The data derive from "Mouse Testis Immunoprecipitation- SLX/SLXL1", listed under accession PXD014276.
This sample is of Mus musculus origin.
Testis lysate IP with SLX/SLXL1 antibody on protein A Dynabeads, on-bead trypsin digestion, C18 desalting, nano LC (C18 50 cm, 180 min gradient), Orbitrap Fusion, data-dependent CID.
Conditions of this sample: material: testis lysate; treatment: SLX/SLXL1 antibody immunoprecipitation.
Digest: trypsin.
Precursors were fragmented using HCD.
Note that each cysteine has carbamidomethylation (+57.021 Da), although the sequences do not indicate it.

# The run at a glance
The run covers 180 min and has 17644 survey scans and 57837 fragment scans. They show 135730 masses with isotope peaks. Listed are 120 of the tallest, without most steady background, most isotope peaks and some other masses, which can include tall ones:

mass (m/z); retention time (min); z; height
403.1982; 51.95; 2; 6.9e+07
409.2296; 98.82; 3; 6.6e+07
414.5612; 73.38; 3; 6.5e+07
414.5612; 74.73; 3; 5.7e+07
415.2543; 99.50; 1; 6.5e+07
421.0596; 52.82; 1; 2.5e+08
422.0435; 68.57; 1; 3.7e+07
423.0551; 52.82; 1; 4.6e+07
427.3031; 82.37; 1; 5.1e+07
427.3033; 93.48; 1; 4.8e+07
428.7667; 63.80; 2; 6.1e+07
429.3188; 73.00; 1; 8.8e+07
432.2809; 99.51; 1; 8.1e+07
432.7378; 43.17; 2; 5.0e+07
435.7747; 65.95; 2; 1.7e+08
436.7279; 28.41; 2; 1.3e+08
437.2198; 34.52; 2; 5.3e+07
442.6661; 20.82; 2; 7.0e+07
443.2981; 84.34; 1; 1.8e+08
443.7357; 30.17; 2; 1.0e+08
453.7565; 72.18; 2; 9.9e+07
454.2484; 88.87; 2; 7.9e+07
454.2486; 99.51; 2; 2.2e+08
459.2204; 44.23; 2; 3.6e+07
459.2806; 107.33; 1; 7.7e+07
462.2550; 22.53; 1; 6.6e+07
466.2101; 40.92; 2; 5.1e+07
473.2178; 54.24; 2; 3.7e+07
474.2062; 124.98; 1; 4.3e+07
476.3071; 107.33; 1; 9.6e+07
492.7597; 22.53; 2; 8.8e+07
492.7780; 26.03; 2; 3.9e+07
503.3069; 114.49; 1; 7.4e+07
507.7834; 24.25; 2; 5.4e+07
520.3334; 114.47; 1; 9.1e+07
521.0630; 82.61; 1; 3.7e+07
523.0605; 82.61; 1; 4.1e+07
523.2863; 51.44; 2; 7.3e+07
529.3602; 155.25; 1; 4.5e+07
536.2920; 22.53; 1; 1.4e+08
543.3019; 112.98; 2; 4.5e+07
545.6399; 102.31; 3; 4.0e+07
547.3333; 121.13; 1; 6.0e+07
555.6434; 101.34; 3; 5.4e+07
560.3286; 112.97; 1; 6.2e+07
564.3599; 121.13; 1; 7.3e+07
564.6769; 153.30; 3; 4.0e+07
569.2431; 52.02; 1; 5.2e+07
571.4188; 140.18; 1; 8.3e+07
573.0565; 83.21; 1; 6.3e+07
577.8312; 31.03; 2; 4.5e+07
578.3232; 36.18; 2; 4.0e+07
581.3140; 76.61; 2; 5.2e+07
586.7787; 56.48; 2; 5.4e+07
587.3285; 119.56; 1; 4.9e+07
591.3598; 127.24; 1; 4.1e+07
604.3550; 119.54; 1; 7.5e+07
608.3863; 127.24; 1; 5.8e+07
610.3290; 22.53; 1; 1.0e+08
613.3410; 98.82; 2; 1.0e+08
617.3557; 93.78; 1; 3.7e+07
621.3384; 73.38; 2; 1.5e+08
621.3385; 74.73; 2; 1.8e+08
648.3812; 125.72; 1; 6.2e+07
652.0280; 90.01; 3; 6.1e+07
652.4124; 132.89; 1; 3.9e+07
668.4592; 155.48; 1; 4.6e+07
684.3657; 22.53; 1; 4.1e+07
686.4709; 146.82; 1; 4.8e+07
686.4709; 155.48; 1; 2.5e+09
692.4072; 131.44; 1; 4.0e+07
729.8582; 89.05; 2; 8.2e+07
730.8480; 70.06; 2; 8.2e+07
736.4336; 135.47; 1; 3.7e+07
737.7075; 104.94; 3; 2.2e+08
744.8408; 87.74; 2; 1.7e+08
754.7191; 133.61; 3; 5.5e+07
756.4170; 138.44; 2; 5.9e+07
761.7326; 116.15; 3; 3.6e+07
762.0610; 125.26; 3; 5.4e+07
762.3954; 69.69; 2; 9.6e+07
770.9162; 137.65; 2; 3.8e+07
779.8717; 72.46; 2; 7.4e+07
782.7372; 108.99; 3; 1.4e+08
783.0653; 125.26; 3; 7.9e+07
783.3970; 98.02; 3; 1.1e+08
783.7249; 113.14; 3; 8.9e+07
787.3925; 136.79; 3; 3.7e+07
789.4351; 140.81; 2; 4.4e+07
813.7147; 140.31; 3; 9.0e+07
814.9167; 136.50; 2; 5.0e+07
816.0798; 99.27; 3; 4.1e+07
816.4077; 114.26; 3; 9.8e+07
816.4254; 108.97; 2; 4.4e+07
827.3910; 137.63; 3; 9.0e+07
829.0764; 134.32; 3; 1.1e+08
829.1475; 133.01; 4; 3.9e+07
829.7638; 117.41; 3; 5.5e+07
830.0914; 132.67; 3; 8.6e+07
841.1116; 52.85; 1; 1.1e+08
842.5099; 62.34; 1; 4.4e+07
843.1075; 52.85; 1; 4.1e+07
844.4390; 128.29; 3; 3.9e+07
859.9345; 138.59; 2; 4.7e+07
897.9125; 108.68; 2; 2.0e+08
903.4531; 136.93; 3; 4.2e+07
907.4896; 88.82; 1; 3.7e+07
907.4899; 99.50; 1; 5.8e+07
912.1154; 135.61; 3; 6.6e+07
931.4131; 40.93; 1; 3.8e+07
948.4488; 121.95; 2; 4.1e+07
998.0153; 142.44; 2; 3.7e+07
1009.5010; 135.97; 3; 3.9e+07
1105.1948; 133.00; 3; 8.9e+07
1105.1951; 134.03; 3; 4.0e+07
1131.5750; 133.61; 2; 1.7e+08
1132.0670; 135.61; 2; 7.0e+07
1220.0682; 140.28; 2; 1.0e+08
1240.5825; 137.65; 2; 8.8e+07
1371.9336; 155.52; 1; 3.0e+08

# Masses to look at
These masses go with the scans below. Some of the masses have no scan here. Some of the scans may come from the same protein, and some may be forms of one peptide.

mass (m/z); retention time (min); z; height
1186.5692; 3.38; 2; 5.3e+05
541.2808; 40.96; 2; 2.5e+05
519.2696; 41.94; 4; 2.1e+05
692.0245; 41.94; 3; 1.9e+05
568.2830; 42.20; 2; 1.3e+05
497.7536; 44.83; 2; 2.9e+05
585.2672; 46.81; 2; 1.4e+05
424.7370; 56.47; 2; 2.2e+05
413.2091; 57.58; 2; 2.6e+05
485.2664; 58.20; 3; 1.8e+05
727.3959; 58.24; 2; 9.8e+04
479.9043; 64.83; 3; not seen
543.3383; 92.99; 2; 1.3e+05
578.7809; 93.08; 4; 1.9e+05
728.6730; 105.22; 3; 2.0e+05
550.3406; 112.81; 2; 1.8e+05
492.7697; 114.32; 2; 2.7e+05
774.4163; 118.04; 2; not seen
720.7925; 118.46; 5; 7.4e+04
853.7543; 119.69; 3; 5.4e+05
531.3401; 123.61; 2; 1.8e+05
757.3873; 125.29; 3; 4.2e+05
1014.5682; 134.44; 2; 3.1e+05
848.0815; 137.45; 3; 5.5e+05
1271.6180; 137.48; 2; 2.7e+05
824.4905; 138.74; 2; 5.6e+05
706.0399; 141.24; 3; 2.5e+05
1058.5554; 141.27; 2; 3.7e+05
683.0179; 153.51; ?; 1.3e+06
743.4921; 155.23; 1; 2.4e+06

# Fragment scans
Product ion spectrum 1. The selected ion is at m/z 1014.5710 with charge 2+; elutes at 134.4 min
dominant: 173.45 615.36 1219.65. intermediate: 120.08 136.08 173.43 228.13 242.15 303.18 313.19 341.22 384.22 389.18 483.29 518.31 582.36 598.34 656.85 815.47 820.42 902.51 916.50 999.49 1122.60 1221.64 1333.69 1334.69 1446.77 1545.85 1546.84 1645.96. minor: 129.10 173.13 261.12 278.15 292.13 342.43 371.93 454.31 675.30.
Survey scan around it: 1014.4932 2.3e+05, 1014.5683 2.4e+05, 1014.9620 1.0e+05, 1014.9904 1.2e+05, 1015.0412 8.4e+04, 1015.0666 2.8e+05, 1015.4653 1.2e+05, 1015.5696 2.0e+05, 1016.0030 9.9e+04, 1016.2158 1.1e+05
First choice: LQAAVVLNPGYSSIPPVFR
Reliability: 99%
Protein: THO complex subunit 5 homolog (Thoc5, Q8BKT7)
Interpreted peaks:
518.31  y4
615.36  y5
815.47  y7
902.51  y8
1122.60  y10
1219.65  y11
1333.69  y12
1446.77  y13
1545.85  y14
242.15  b2
313.19  b3
384.22  b4
483.29  b5
582.36  b6
598.34  y5-17
228.13  LN internal
341.22  AAVV internal
120.08  imm. F
136.08  imm. Y
1334.69  y12 M+1
1546.84  y14 M+1

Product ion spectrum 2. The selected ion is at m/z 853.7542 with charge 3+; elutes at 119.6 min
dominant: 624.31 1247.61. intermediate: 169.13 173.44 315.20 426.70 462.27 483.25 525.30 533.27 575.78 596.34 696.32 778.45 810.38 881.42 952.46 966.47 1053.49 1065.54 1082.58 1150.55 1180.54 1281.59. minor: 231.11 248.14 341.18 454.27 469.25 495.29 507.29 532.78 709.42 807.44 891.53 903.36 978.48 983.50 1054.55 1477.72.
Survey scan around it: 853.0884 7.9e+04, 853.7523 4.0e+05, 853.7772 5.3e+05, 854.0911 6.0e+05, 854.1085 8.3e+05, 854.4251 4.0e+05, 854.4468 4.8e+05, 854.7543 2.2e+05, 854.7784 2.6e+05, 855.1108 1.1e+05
First choice: QFASLEHGIVPVTSDCQDLFPAK
Reliability: 90%
Protein: THO complex subunit 5 homolog (Thoc5, Q8BKT7)
Interpreted peaks:
315.20  y3
462.27  y4
978.48  y8
1180.54  y10
1281.59  y11
1477.72  y13
983.50  b9
1082.58  b10
1054.55  y19-18^2
426.70  b8-18^2
966.47  b9-17
483.25  b9-18^2
1065.54  b10-17
532.78  b10-18^2
533.27  b10-17^2
248.14  a2
Likely interfering peptide: TPAALAALSLTGSGTPPTAANYPSSSR/3 at m/z 853.77, with b4 341.18, b5 454.27, b6 525.30, b7 596.34, y7 810.38, y8 881.42, y11 1150.55, y12 1247.61

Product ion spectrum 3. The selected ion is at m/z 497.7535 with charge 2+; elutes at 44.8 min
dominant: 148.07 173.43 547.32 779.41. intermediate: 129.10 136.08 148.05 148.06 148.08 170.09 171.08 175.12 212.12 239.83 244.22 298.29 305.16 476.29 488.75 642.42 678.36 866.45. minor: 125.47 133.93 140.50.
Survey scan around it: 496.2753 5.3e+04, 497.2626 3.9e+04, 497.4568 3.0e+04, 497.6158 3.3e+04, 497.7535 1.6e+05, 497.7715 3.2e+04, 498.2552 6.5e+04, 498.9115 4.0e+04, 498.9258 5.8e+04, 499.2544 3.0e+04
First choice: QSTMASTLR
Reliability: 99%
Protein: Coiled-coil domain-containing protein 138 (Ccdc138, Q0VF22)
Interpreted peaks:
175.12  y1
476.29  y4
547.32  y5
678.36  y6
779.41  y7
866.45  y8
488.75  p-18^2

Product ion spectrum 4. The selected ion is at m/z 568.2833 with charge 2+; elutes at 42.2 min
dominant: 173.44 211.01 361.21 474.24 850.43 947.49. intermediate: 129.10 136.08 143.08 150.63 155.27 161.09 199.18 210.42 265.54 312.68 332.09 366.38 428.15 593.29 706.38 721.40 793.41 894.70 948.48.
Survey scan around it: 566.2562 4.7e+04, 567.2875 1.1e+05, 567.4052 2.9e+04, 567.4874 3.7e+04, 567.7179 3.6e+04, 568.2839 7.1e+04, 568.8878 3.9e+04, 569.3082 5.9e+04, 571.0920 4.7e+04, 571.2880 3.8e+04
First choice: STPGSLESTTR
Reliability: 99%
Protein: Transcription factor SOX-30 (Sox30, Q8CGW4)
Interpreted peaks:
593.29  y5
706.38  y6
793.41  y7
850.43  y8
947.49  y9
474.24  y9^2
161.09  a2

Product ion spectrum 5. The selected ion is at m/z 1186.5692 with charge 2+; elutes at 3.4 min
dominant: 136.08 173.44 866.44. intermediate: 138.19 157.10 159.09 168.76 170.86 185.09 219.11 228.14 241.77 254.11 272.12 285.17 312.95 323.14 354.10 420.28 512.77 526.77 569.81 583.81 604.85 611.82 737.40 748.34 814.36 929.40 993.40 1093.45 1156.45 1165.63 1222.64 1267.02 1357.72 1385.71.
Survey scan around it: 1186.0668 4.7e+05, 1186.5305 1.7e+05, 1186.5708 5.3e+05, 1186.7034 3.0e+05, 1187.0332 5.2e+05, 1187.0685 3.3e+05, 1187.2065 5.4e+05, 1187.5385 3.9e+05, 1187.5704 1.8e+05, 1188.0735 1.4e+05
First choice: QRPGQGLEWIGMIDPSDSETR
Reliability: 90%
Protein: IgG1 heavy chain VDJ region (X5J5F7)
Interpreted peaks:
285.17  b2
737.40  b7
866.44  b8
1165.63  b10
1222.64  b11
611.82  b11^2
159.09  imm. W

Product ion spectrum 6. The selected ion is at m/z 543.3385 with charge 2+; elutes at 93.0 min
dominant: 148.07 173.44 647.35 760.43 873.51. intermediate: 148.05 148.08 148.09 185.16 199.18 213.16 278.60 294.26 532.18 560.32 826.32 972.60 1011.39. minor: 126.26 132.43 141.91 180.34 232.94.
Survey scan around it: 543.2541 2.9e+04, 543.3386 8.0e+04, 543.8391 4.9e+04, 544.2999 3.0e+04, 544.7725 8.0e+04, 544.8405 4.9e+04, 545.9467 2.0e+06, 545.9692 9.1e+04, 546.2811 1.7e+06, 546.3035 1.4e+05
First choice: IVLLSANSIR
Reliability: 99%
Protein: E3 ubiquitin-protein ligase UBR5 (Ubr5, Q80TP3)
Interpreted peaks:
560.32  y5
647.35  y6
760.43  y7
873.51  y8
972.60  y9
213.16  b2
185.16  a2

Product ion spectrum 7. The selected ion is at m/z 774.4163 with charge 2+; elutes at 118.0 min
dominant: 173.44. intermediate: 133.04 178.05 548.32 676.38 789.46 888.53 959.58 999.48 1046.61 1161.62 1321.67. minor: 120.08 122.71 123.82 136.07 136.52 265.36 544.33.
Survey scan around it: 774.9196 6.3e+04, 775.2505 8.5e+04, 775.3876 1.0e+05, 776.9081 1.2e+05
First choice: LLCDSAVLQPYLR
Reliability: 99%
Protein: E3 ubiquitin-protein ligase UBR5 (Ubr5, Q80TP3)
Interpreted peaks:
548.32  y4
676.38  y5
789.46  y6
888.53  y7
959.58  y8
1046.61  y9
1161.62  y10
1321.67  y11
133.04  imm. C(cam)
136.07  imm. Y

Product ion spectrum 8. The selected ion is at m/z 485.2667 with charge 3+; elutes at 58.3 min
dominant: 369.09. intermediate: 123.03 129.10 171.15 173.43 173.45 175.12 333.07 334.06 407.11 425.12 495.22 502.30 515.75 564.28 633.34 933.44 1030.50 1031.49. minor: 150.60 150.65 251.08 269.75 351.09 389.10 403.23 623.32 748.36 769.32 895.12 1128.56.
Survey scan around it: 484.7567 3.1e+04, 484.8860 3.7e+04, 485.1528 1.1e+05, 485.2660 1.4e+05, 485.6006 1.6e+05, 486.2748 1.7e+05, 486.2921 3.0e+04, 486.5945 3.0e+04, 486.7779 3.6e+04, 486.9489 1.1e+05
First choice: VVKPPGQDMVVER
Reliability: 99%
Protein: Coiled-coil domain-containing protein 138 (Ccdc138, Q0VF22)
Interpreted peaks:
175.12  y1
403.23  y3
502.30  y4
633.34  y5
748.36  y6
933.44  y8
1030.50  y9
515.75  y9^2
564.28  y10^2
171.15  a2
495.22  PPGQD internal

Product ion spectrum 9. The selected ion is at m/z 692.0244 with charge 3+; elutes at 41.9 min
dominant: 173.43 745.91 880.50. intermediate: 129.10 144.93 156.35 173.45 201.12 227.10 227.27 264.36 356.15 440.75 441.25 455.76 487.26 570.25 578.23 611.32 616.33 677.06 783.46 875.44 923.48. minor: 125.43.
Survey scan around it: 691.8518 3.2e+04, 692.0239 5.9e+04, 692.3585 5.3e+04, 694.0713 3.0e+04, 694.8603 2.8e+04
First choice: VEPEEPGVDGGKPPAKPSQR
Reliability: 90%
Protein: Coiled-coil domain-containing protein 138 (Ccdc138, Q0VF22)
Interpreted peaks:
487.26  y4
783.46  y7
880.50  y8
440.75  y8^2
745.91  y15^2
923.48  y18^2
201.12  a2
356.15  EPE internal

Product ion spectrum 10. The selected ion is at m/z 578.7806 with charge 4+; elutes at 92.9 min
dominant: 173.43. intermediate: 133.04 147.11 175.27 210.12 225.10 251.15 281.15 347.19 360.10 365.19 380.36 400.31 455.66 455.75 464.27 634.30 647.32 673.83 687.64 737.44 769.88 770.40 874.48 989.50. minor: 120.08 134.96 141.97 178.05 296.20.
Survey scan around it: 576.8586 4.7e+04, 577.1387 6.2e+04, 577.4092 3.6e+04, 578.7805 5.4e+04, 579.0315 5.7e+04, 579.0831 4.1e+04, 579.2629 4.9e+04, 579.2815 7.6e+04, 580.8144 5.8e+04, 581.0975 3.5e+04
First choice: HLNVNCLDDELDSFHDLKK
Reliability: 90%
Protein: Coiled-coil domain-containing protein 138 (Ccdc138, Q0VF22)
Interpreted peaks:
147.11  y1
874.48  y7
989.50  y8
673.83  y11^2
251.15  b2
365.19  b3
464.27  b4
347.19  b3-18
281.15  b5-17^2
360.10  DDE internal
120.08  imm. F
133.04  imm. C(cam)

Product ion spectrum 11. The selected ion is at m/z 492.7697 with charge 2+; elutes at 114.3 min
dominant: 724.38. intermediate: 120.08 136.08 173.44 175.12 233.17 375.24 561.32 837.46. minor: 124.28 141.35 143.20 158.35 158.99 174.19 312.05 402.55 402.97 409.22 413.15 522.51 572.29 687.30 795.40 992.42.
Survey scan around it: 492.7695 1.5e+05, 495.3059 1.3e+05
First choice: FIYWSLR
Reliability: 99%
Protein: Coiled-coil domain-containing protein 138 (Ccdc138, Q0VF22)
Interpreted peaks:
175.12  y1
375.24  y3
561.32  y4
724.38  y5
837.46  y6
233.17  a2
120.08  imm. F
136.08  imm. Y

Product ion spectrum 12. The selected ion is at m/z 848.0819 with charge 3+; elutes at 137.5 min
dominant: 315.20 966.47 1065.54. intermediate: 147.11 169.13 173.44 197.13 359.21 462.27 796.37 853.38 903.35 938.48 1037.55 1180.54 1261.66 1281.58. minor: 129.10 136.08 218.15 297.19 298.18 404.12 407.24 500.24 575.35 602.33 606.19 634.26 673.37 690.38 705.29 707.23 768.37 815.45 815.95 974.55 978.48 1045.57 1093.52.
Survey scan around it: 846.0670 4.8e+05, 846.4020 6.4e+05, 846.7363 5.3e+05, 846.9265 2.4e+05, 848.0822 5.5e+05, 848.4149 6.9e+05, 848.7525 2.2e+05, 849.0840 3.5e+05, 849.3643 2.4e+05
Against scan 2, this peptide measures about 17.02 Da lighter. The peaks in common include that scan's y3, y4, y8, y10 and y11. Shifted by that mass: scan 2's b9 to 966.47, b10 to 1065.54.
First choice: (pyro)-QFASLEHGIVPVTSDCQDLFPAK
Reliability: 99%
Protein: THO complex subunit 5 homolog (Thoc5, Q8BKT7)
Interpreted peaks:
147.11  y1
218.15  y2
315.20  y3
462.27  y4
575.35  y5
690.38  y6
978.48  y8
1093.52  y9
1180.54  y10
1281.58  y11
796.37  b7
853.38  b8
966.47  b9
1065.54  b10
1261.66  b12
129.10  y1-18
297.19  y3-18
298.18  y3-17
673.37  y6-17
768.37  a7
938.48  a9
1037.55  a10
169.13  VP-28 internal
197.13  VP internal
404.12  DCQ internal
407.24  HGIV internal
500.24  PVTSD internal

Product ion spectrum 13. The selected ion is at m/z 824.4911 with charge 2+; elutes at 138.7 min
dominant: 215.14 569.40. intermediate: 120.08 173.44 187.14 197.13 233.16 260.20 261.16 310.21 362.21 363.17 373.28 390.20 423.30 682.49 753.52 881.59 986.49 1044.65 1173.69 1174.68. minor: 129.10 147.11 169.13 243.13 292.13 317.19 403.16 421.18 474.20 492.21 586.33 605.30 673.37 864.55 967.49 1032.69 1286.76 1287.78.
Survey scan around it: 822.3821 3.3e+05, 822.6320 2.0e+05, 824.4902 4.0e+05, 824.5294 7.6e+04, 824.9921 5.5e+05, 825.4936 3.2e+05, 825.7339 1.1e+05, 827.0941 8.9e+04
First choice: TLFLEYQAIPVILK
Reliability: 99%
Protein: Coiled-coil domain-containing protein 138 (Ccdc138, Q0VF22)
Interpreted peaks:
147.11  y1
260.20  y2
373.28  y3
569.40  y5
682.49  y6
753.52  y7
881.59  y8
1044.65  y9
1173.69  y10
1286.76  y11
215.14  b2
362.21  b3
129.10  y1-18
864.55  y8-17
197.13  b2-18
586.33  b5-18
187.14  a2
233.16  LF-28 internal
243.13  LE internal
261.16  LF internal
292.13  YQ internal
310.21  IPV internal
363.17  YQA internal
390.20  FLE internal
423.30  IPVI internal
120.08  imm. F
1174.68  y10 M+1

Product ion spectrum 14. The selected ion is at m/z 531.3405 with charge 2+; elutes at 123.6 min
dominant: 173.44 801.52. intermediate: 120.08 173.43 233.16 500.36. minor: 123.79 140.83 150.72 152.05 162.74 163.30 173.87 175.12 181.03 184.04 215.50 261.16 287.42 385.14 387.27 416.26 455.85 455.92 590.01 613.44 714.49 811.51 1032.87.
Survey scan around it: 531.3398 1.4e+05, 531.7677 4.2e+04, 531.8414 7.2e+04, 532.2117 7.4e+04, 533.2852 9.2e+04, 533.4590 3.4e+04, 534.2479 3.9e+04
First choice: FLSTLIVLR
Reliability: 99%
Protein: Coiled-coil domain-containing protein 138 (Ccdc138, Q0VF22)
Interpreted peaks:
175.12  y1
387.27  y3
500.36  y4
613.44  y5
714.49  y6
801.52  y7
261.16  b2
233.16  a2
120.08  imm. F

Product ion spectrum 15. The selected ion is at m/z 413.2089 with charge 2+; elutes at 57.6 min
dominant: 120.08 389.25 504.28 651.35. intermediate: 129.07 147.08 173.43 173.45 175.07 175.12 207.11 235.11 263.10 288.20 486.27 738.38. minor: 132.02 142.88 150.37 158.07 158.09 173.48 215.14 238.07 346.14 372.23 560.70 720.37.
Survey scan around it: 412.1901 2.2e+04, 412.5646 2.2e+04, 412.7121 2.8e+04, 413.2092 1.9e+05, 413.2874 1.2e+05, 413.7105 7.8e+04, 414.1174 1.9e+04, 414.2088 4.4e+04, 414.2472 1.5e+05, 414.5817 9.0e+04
First choice: SSFDTLR
Reliability: 99%
Protein: Coiled-coil domain-containing protein 138 (Ccdc138, Q0VF22)
Interpreted peaks:
175.12  y1
288.20  y2
389.25  y3
504.28  y4
651.35  y5
738.38  y6
175.07  b2
158.09  y1-17
372.23  y3-17
486.27  y4-18
720.37  y6-18
147.08  a2
207.11  SF-28 internal
235.11  SF internal
263.10  FD internal
120.08  imm. F

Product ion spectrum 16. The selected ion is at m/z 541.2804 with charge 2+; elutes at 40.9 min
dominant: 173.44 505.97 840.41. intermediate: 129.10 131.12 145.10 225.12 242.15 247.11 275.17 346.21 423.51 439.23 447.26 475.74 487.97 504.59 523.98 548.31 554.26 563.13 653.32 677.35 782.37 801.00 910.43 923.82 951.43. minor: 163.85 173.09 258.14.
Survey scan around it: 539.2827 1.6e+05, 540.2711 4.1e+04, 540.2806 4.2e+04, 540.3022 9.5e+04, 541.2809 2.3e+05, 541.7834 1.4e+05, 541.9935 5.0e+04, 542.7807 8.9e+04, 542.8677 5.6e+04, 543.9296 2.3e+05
First choice: LQYETTAQK
Reliability: 99%
Protein: Coiled-coil domain-containing protein 138 (Ccdc138, Q0VF22)
Interpreted peaks:
275.17  y2
346.21  y3
447.26  y4
548.31  y5
677.35  y6
840.41  y7
242.15  b2
129.10  y1-18
258.14  y2-17
951.43  y8-17
475.74  y8-18^2
225.12  b2-17

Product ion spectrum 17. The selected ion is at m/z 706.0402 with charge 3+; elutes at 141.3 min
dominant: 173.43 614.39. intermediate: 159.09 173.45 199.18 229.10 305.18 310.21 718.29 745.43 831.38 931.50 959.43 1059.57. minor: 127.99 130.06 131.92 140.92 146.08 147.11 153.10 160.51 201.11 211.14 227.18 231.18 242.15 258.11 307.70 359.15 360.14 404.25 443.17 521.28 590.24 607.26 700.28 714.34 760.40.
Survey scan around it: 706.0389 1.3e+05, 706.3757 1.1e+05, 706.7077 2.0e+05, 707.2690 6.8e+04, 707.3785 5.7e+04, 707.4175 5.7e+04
First choice: LLPMMTEQLQWMPLVSAK
Reliability: 90%
Protein: Coiled-coil domain-containing protein 138 (Ccdc138, Q0VF22)
Interpreted peaks:
147.11  y1
305.18  y3
404.25  y4
614.39  y6
307.70  y6^2
745.43  y7
931.50  y8
1059.57  y9
227.18  b2
521.28  y9-18^2
199.18  a2
201.11  PM-28 internal
211.14  LP internal
229.10  PM internal
242.15  QL internal
258.11  EQ internal
310.21  PLV internal
360.14  PMM internal
718.29  PMMTEQ internal
159.09  imm. W

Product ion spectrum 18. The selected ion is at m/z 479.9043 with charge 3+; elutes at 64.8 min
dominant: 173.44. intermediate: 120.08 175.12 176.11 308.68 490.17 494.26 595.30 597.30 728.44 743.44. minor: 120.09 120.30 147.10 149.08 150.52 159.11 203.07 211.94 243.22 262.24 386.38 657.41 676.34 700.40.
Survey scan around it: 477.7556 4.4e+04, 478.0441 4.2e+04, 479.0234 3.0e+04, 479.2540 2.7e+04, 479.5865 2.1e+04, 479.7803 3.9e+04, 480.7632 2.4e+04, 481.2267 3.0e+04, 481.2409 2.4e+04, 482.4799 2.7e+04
First choice: FTSDLEEGRLDR
Reliability: 90%
Protein: Signal-induced proliferation-associated 1-like protein 2 (Sipa1l2, Q80TE4)
Interpreted peaks:
175.12  y1
308.68  y5^2
494.26  y8^2
595.30  y10^2
120.08  imm. F

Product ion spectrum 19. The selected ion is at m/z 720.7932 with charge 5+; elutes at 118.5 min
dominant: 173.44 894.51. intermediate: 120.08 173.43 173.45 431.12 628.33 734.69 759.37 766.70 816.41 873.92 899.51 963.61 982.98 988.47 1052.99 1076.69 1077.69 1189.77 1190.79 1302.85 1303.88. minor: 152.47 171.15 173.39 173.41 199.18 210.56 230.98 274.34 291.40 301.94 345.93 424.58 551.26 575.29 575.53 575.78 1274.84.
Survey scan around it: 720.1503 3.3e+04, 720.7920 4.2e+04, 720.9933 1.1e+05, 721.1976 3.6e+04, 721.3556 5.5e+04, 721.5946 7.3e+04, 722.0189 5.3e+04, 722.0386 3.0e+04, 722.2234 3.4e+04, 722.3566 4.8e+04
First choice: LLQLRPELLLLPPQSAADGGPCRPELHPMQPR
Reliability: 90%
Protein: Transcription factor SOX-30 (Sox30, Q8CGW4)
Interpreted peaks:
628.33  y5
759.37  y12^2
816.41  y14^2
873.92  y15^2
988.47  y18^2
766.70  y21^3
963.61  b8
1076.69  b9
1189.77  b10
1302.85  b11
199.18  a2

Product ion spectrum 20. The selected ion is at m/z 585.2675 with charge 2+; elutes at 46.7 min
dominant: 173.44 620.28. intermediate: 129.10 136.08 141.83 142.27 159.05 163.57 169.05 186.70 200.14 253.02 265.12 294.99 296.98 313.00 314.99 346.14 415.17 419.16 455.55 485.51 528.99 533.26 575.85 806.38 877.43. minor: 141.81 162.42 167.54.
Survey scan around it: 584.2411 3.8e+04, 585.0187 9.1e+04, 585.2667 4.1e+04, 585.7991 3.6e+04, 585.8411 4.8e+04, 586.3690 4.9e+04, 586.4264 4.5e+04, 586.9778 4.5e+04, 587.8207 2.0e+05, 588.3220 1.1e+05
First choice: EYASVSTCPR
Reliability: 90%
Protein: Transcription factor SOX-30 (Sox30, Q8CGW4)
Interpreted peaks:
533.26  y4
620.28  y5
806.38  y7
877.43  y8
346.14  b3-18
265.12  a2
136.08  imm. Y

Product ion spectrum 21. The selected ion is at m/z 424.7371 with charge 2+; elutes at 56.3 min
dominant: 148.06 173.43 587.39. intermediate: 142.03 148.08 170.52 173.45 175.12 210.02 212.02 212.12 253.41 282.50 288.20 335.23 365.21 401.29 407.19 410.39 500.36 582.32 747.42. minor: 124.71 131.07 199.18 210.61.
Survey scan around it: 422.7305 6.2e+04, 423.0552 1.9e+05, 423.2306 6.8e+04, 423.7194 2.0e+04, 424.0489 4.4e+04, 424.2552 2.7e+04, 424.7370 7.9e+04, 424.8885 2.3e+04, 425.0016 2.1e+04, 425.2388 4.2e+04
First choice: TCSVLLR
Reliability: 99%
Protein: Coiled-coil domain-containing protein 138 (Ccdc138, Q0VF22)
Interpreted peaks:
175.12  y1
288.20  y2
401.29  y3
500.36  y4
587.39  y5
747.42  y6
365.21  y6-18^2

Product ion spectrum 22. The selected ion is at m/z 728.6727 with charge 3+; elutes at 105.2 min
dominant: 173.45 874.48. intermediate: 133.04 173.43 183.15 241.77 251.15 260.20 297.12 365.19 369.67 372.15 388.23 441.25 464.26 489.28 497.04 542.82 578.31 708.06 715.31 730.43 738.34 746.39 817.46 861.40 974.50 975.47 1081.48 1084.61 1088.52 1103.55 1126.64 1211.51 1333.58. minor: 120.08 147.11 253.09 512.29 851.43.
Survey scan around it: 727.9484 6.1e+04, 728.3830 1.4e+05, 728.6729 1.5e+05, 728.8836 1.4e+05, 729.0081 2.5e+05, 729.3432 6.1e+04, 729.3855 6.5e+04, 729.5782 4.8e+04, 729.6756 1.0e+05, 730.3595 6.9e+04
Relative to scan 10, this peptide measures about 128.10 Da lighter. Shared peaks include scan 10's b2, b3, b4 and y1. Shifted by that mass: that scan's y7 to 746.39 (y6 here), y8 to 861.40 (y7 here).
First choice: HLNVNCLDDELDSFHDLK
Reliability: 99%
Protein: Coiled-coil domain-containing protein 138 (Ccdc138, Q0VF22)
Interpreted peaks:
147.11  y1
260.20  y2
512.29  y4
746.39  y6
861.40  y7
974.50  y8
1103.55  y9
1333.58  y11
251.15  b2
365.19  b3
464.26  b4
578.31  b5
738.34  b6
369.67  b6^2
851.43  b7
1081.48  b9
441.25  LNVN internal
120.08  imm. F
133.04  imm. C(cam)

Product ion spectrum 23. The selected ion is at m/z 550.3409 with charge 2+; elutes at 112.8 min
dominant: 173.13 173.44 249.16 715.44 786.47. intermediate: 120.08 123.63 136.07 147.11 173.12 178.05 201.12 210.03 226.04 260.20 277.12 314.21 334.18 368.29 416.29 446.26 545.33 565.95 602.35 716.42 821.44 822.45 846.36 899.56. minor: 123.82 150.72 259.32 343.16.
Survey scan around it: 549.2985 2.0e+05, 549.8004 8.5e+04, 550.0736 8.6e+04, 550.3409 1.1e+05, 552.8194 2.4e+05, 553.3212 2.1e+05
First choice: SLLAIGEGVIK
Reliability: 99%
Protein: Transcription factor SOX-30 (Sox30, Q8CGW4)
Interpreted peaks:
147.11  y1
260.20  y2
416.29  y4
545.33  y5
602.35  y6
715.44  y7
786.47  y8
899.56  y9
201.12  b2
314.21  b3
173.13  a2
343.16  GEGV internal

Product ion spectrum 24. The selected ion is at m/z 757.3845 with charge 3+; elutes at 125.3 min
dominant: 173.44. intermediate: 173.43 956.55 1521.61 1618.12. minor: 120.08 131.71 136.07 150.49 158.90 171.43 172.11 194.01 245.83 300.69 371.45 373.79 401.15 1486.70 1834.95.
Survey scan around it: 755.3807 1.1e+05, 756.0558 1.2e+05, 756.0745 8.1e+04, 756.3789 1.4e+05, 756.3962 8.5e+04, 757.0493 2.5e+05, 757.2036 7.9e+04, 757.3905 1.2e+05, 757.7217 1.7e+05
First choice: not identified

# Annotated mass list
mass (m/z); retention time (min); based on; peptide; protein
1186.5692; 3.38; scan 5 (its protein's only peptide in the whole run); QRPGQGLEWIGMIDPSDSETR; IgG1 heavy chain VDJ region (X5J5F7) (rests on one peptide)
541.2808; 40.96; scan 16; LQYETTAQK; Ccdc138
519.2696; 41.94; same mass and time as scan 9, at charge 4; VEPEEPGVDGGKPPAKPSQR; Ccdc138
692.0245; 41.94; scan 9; VEPEEPGVDGGKPPAKPSQR; Ccdc138
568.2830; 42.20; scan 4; STPGSLESTTR; Sox30
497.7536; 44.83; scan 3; QSTMASTLR; Ccdc138
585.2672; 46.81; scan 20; EYASVSTCPR; Sox30
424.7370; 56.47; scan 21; TCSVLLR; Ccdc138
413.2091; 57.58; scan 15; SSFDTLR; Ccdc138
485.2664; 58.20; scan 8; VVKPPGQDMVVER; Ccdc138
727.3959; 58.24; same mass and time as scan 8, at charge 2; VVKPPGQDMVVER; Ccdc138
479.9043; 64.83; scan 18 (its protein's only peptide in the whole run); FTSDLEEGRLDR; Sipa1l2 (rests on one peptide)
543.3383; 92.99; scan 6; IVLLSANSIR; Ubr5
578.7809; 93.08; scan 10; HLNVNCLDDELDSFHDLKK; Ccdc138
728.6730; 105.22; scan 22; HLNVNCLDDELDSFHDLK; Ccdc138
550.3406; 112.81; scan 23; SLLAIGEGVIK; Sox30
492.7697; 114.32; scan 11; FIYWSLR; Ccdc138
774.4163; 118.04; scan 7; LLCDSAVLQPYLR; Ubr5
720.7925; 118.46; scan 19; LLQLRPELLLLPPQSAADGGPCRPELHPMQPR; Sox30
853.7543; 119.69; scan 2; QFASLEHGIVPVTSDCQDLFPAK; Thoc5
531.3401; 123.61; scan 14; FLSTLIVLR; Ccdc138
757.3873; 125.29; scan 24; unknown; -
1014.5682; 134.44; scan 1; LQAAVVLNPGYSSIPPVFR; Thoc5
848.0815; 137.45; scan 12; (pyro)-QFASLEHGIVPVTSDCQDLFPAK; Thoc5
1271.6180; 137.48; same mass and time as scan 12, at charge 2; (pyro)-QFASLEHGIVPVTSDCQDLFPAK; Thoc5
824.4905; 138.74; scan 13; TLFLEYQAIPVILK; Ccdc138
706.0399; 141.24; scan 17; LLPMMTEQLQWMPLVSAK; Ccdc138
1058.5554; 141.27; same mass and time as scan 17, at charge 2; LLPMMTEQLQWMPLVSAK; Ccdc138
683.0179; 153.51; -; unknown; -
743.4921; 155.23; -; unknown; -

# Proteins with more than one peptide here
- Scans 1, 2 and 12: 2 peptides of THO complex subunit 5 homolog (Thoc5, Q8BKT7). These scans cover residues 492-514 and 563-581 of its 683 residues.
- Scans 3, 8, 9, 10, 11, 13, 14, 15, 16, 17, 21 and 22: 12 peptides of Coiled-coil domain-containing protein 138 (Ccdc138, Q0VF22). These scans cover residues 5-17, 101-119, 207-215, 286-292, 389-408, 418-435, 443-449, 457-465, 508-516, 542-555 and 597-603 of its 680 residues.
- Scans 4, 19, 20 and 23: 4 peptides of Transcription factor SOX-30 (Sox30, Q8CGW4). These scans cover residues 128-159, 232-242, 564-574 and 596-605 of its 782 residues.
- Scans 6 and 7: 2 peptides of E3 ubiquitin-protein ligase UBR5 (Ubr5, Q80TP3). These scans cover residues 418-427 and 1085-1097 of its 2792 residues.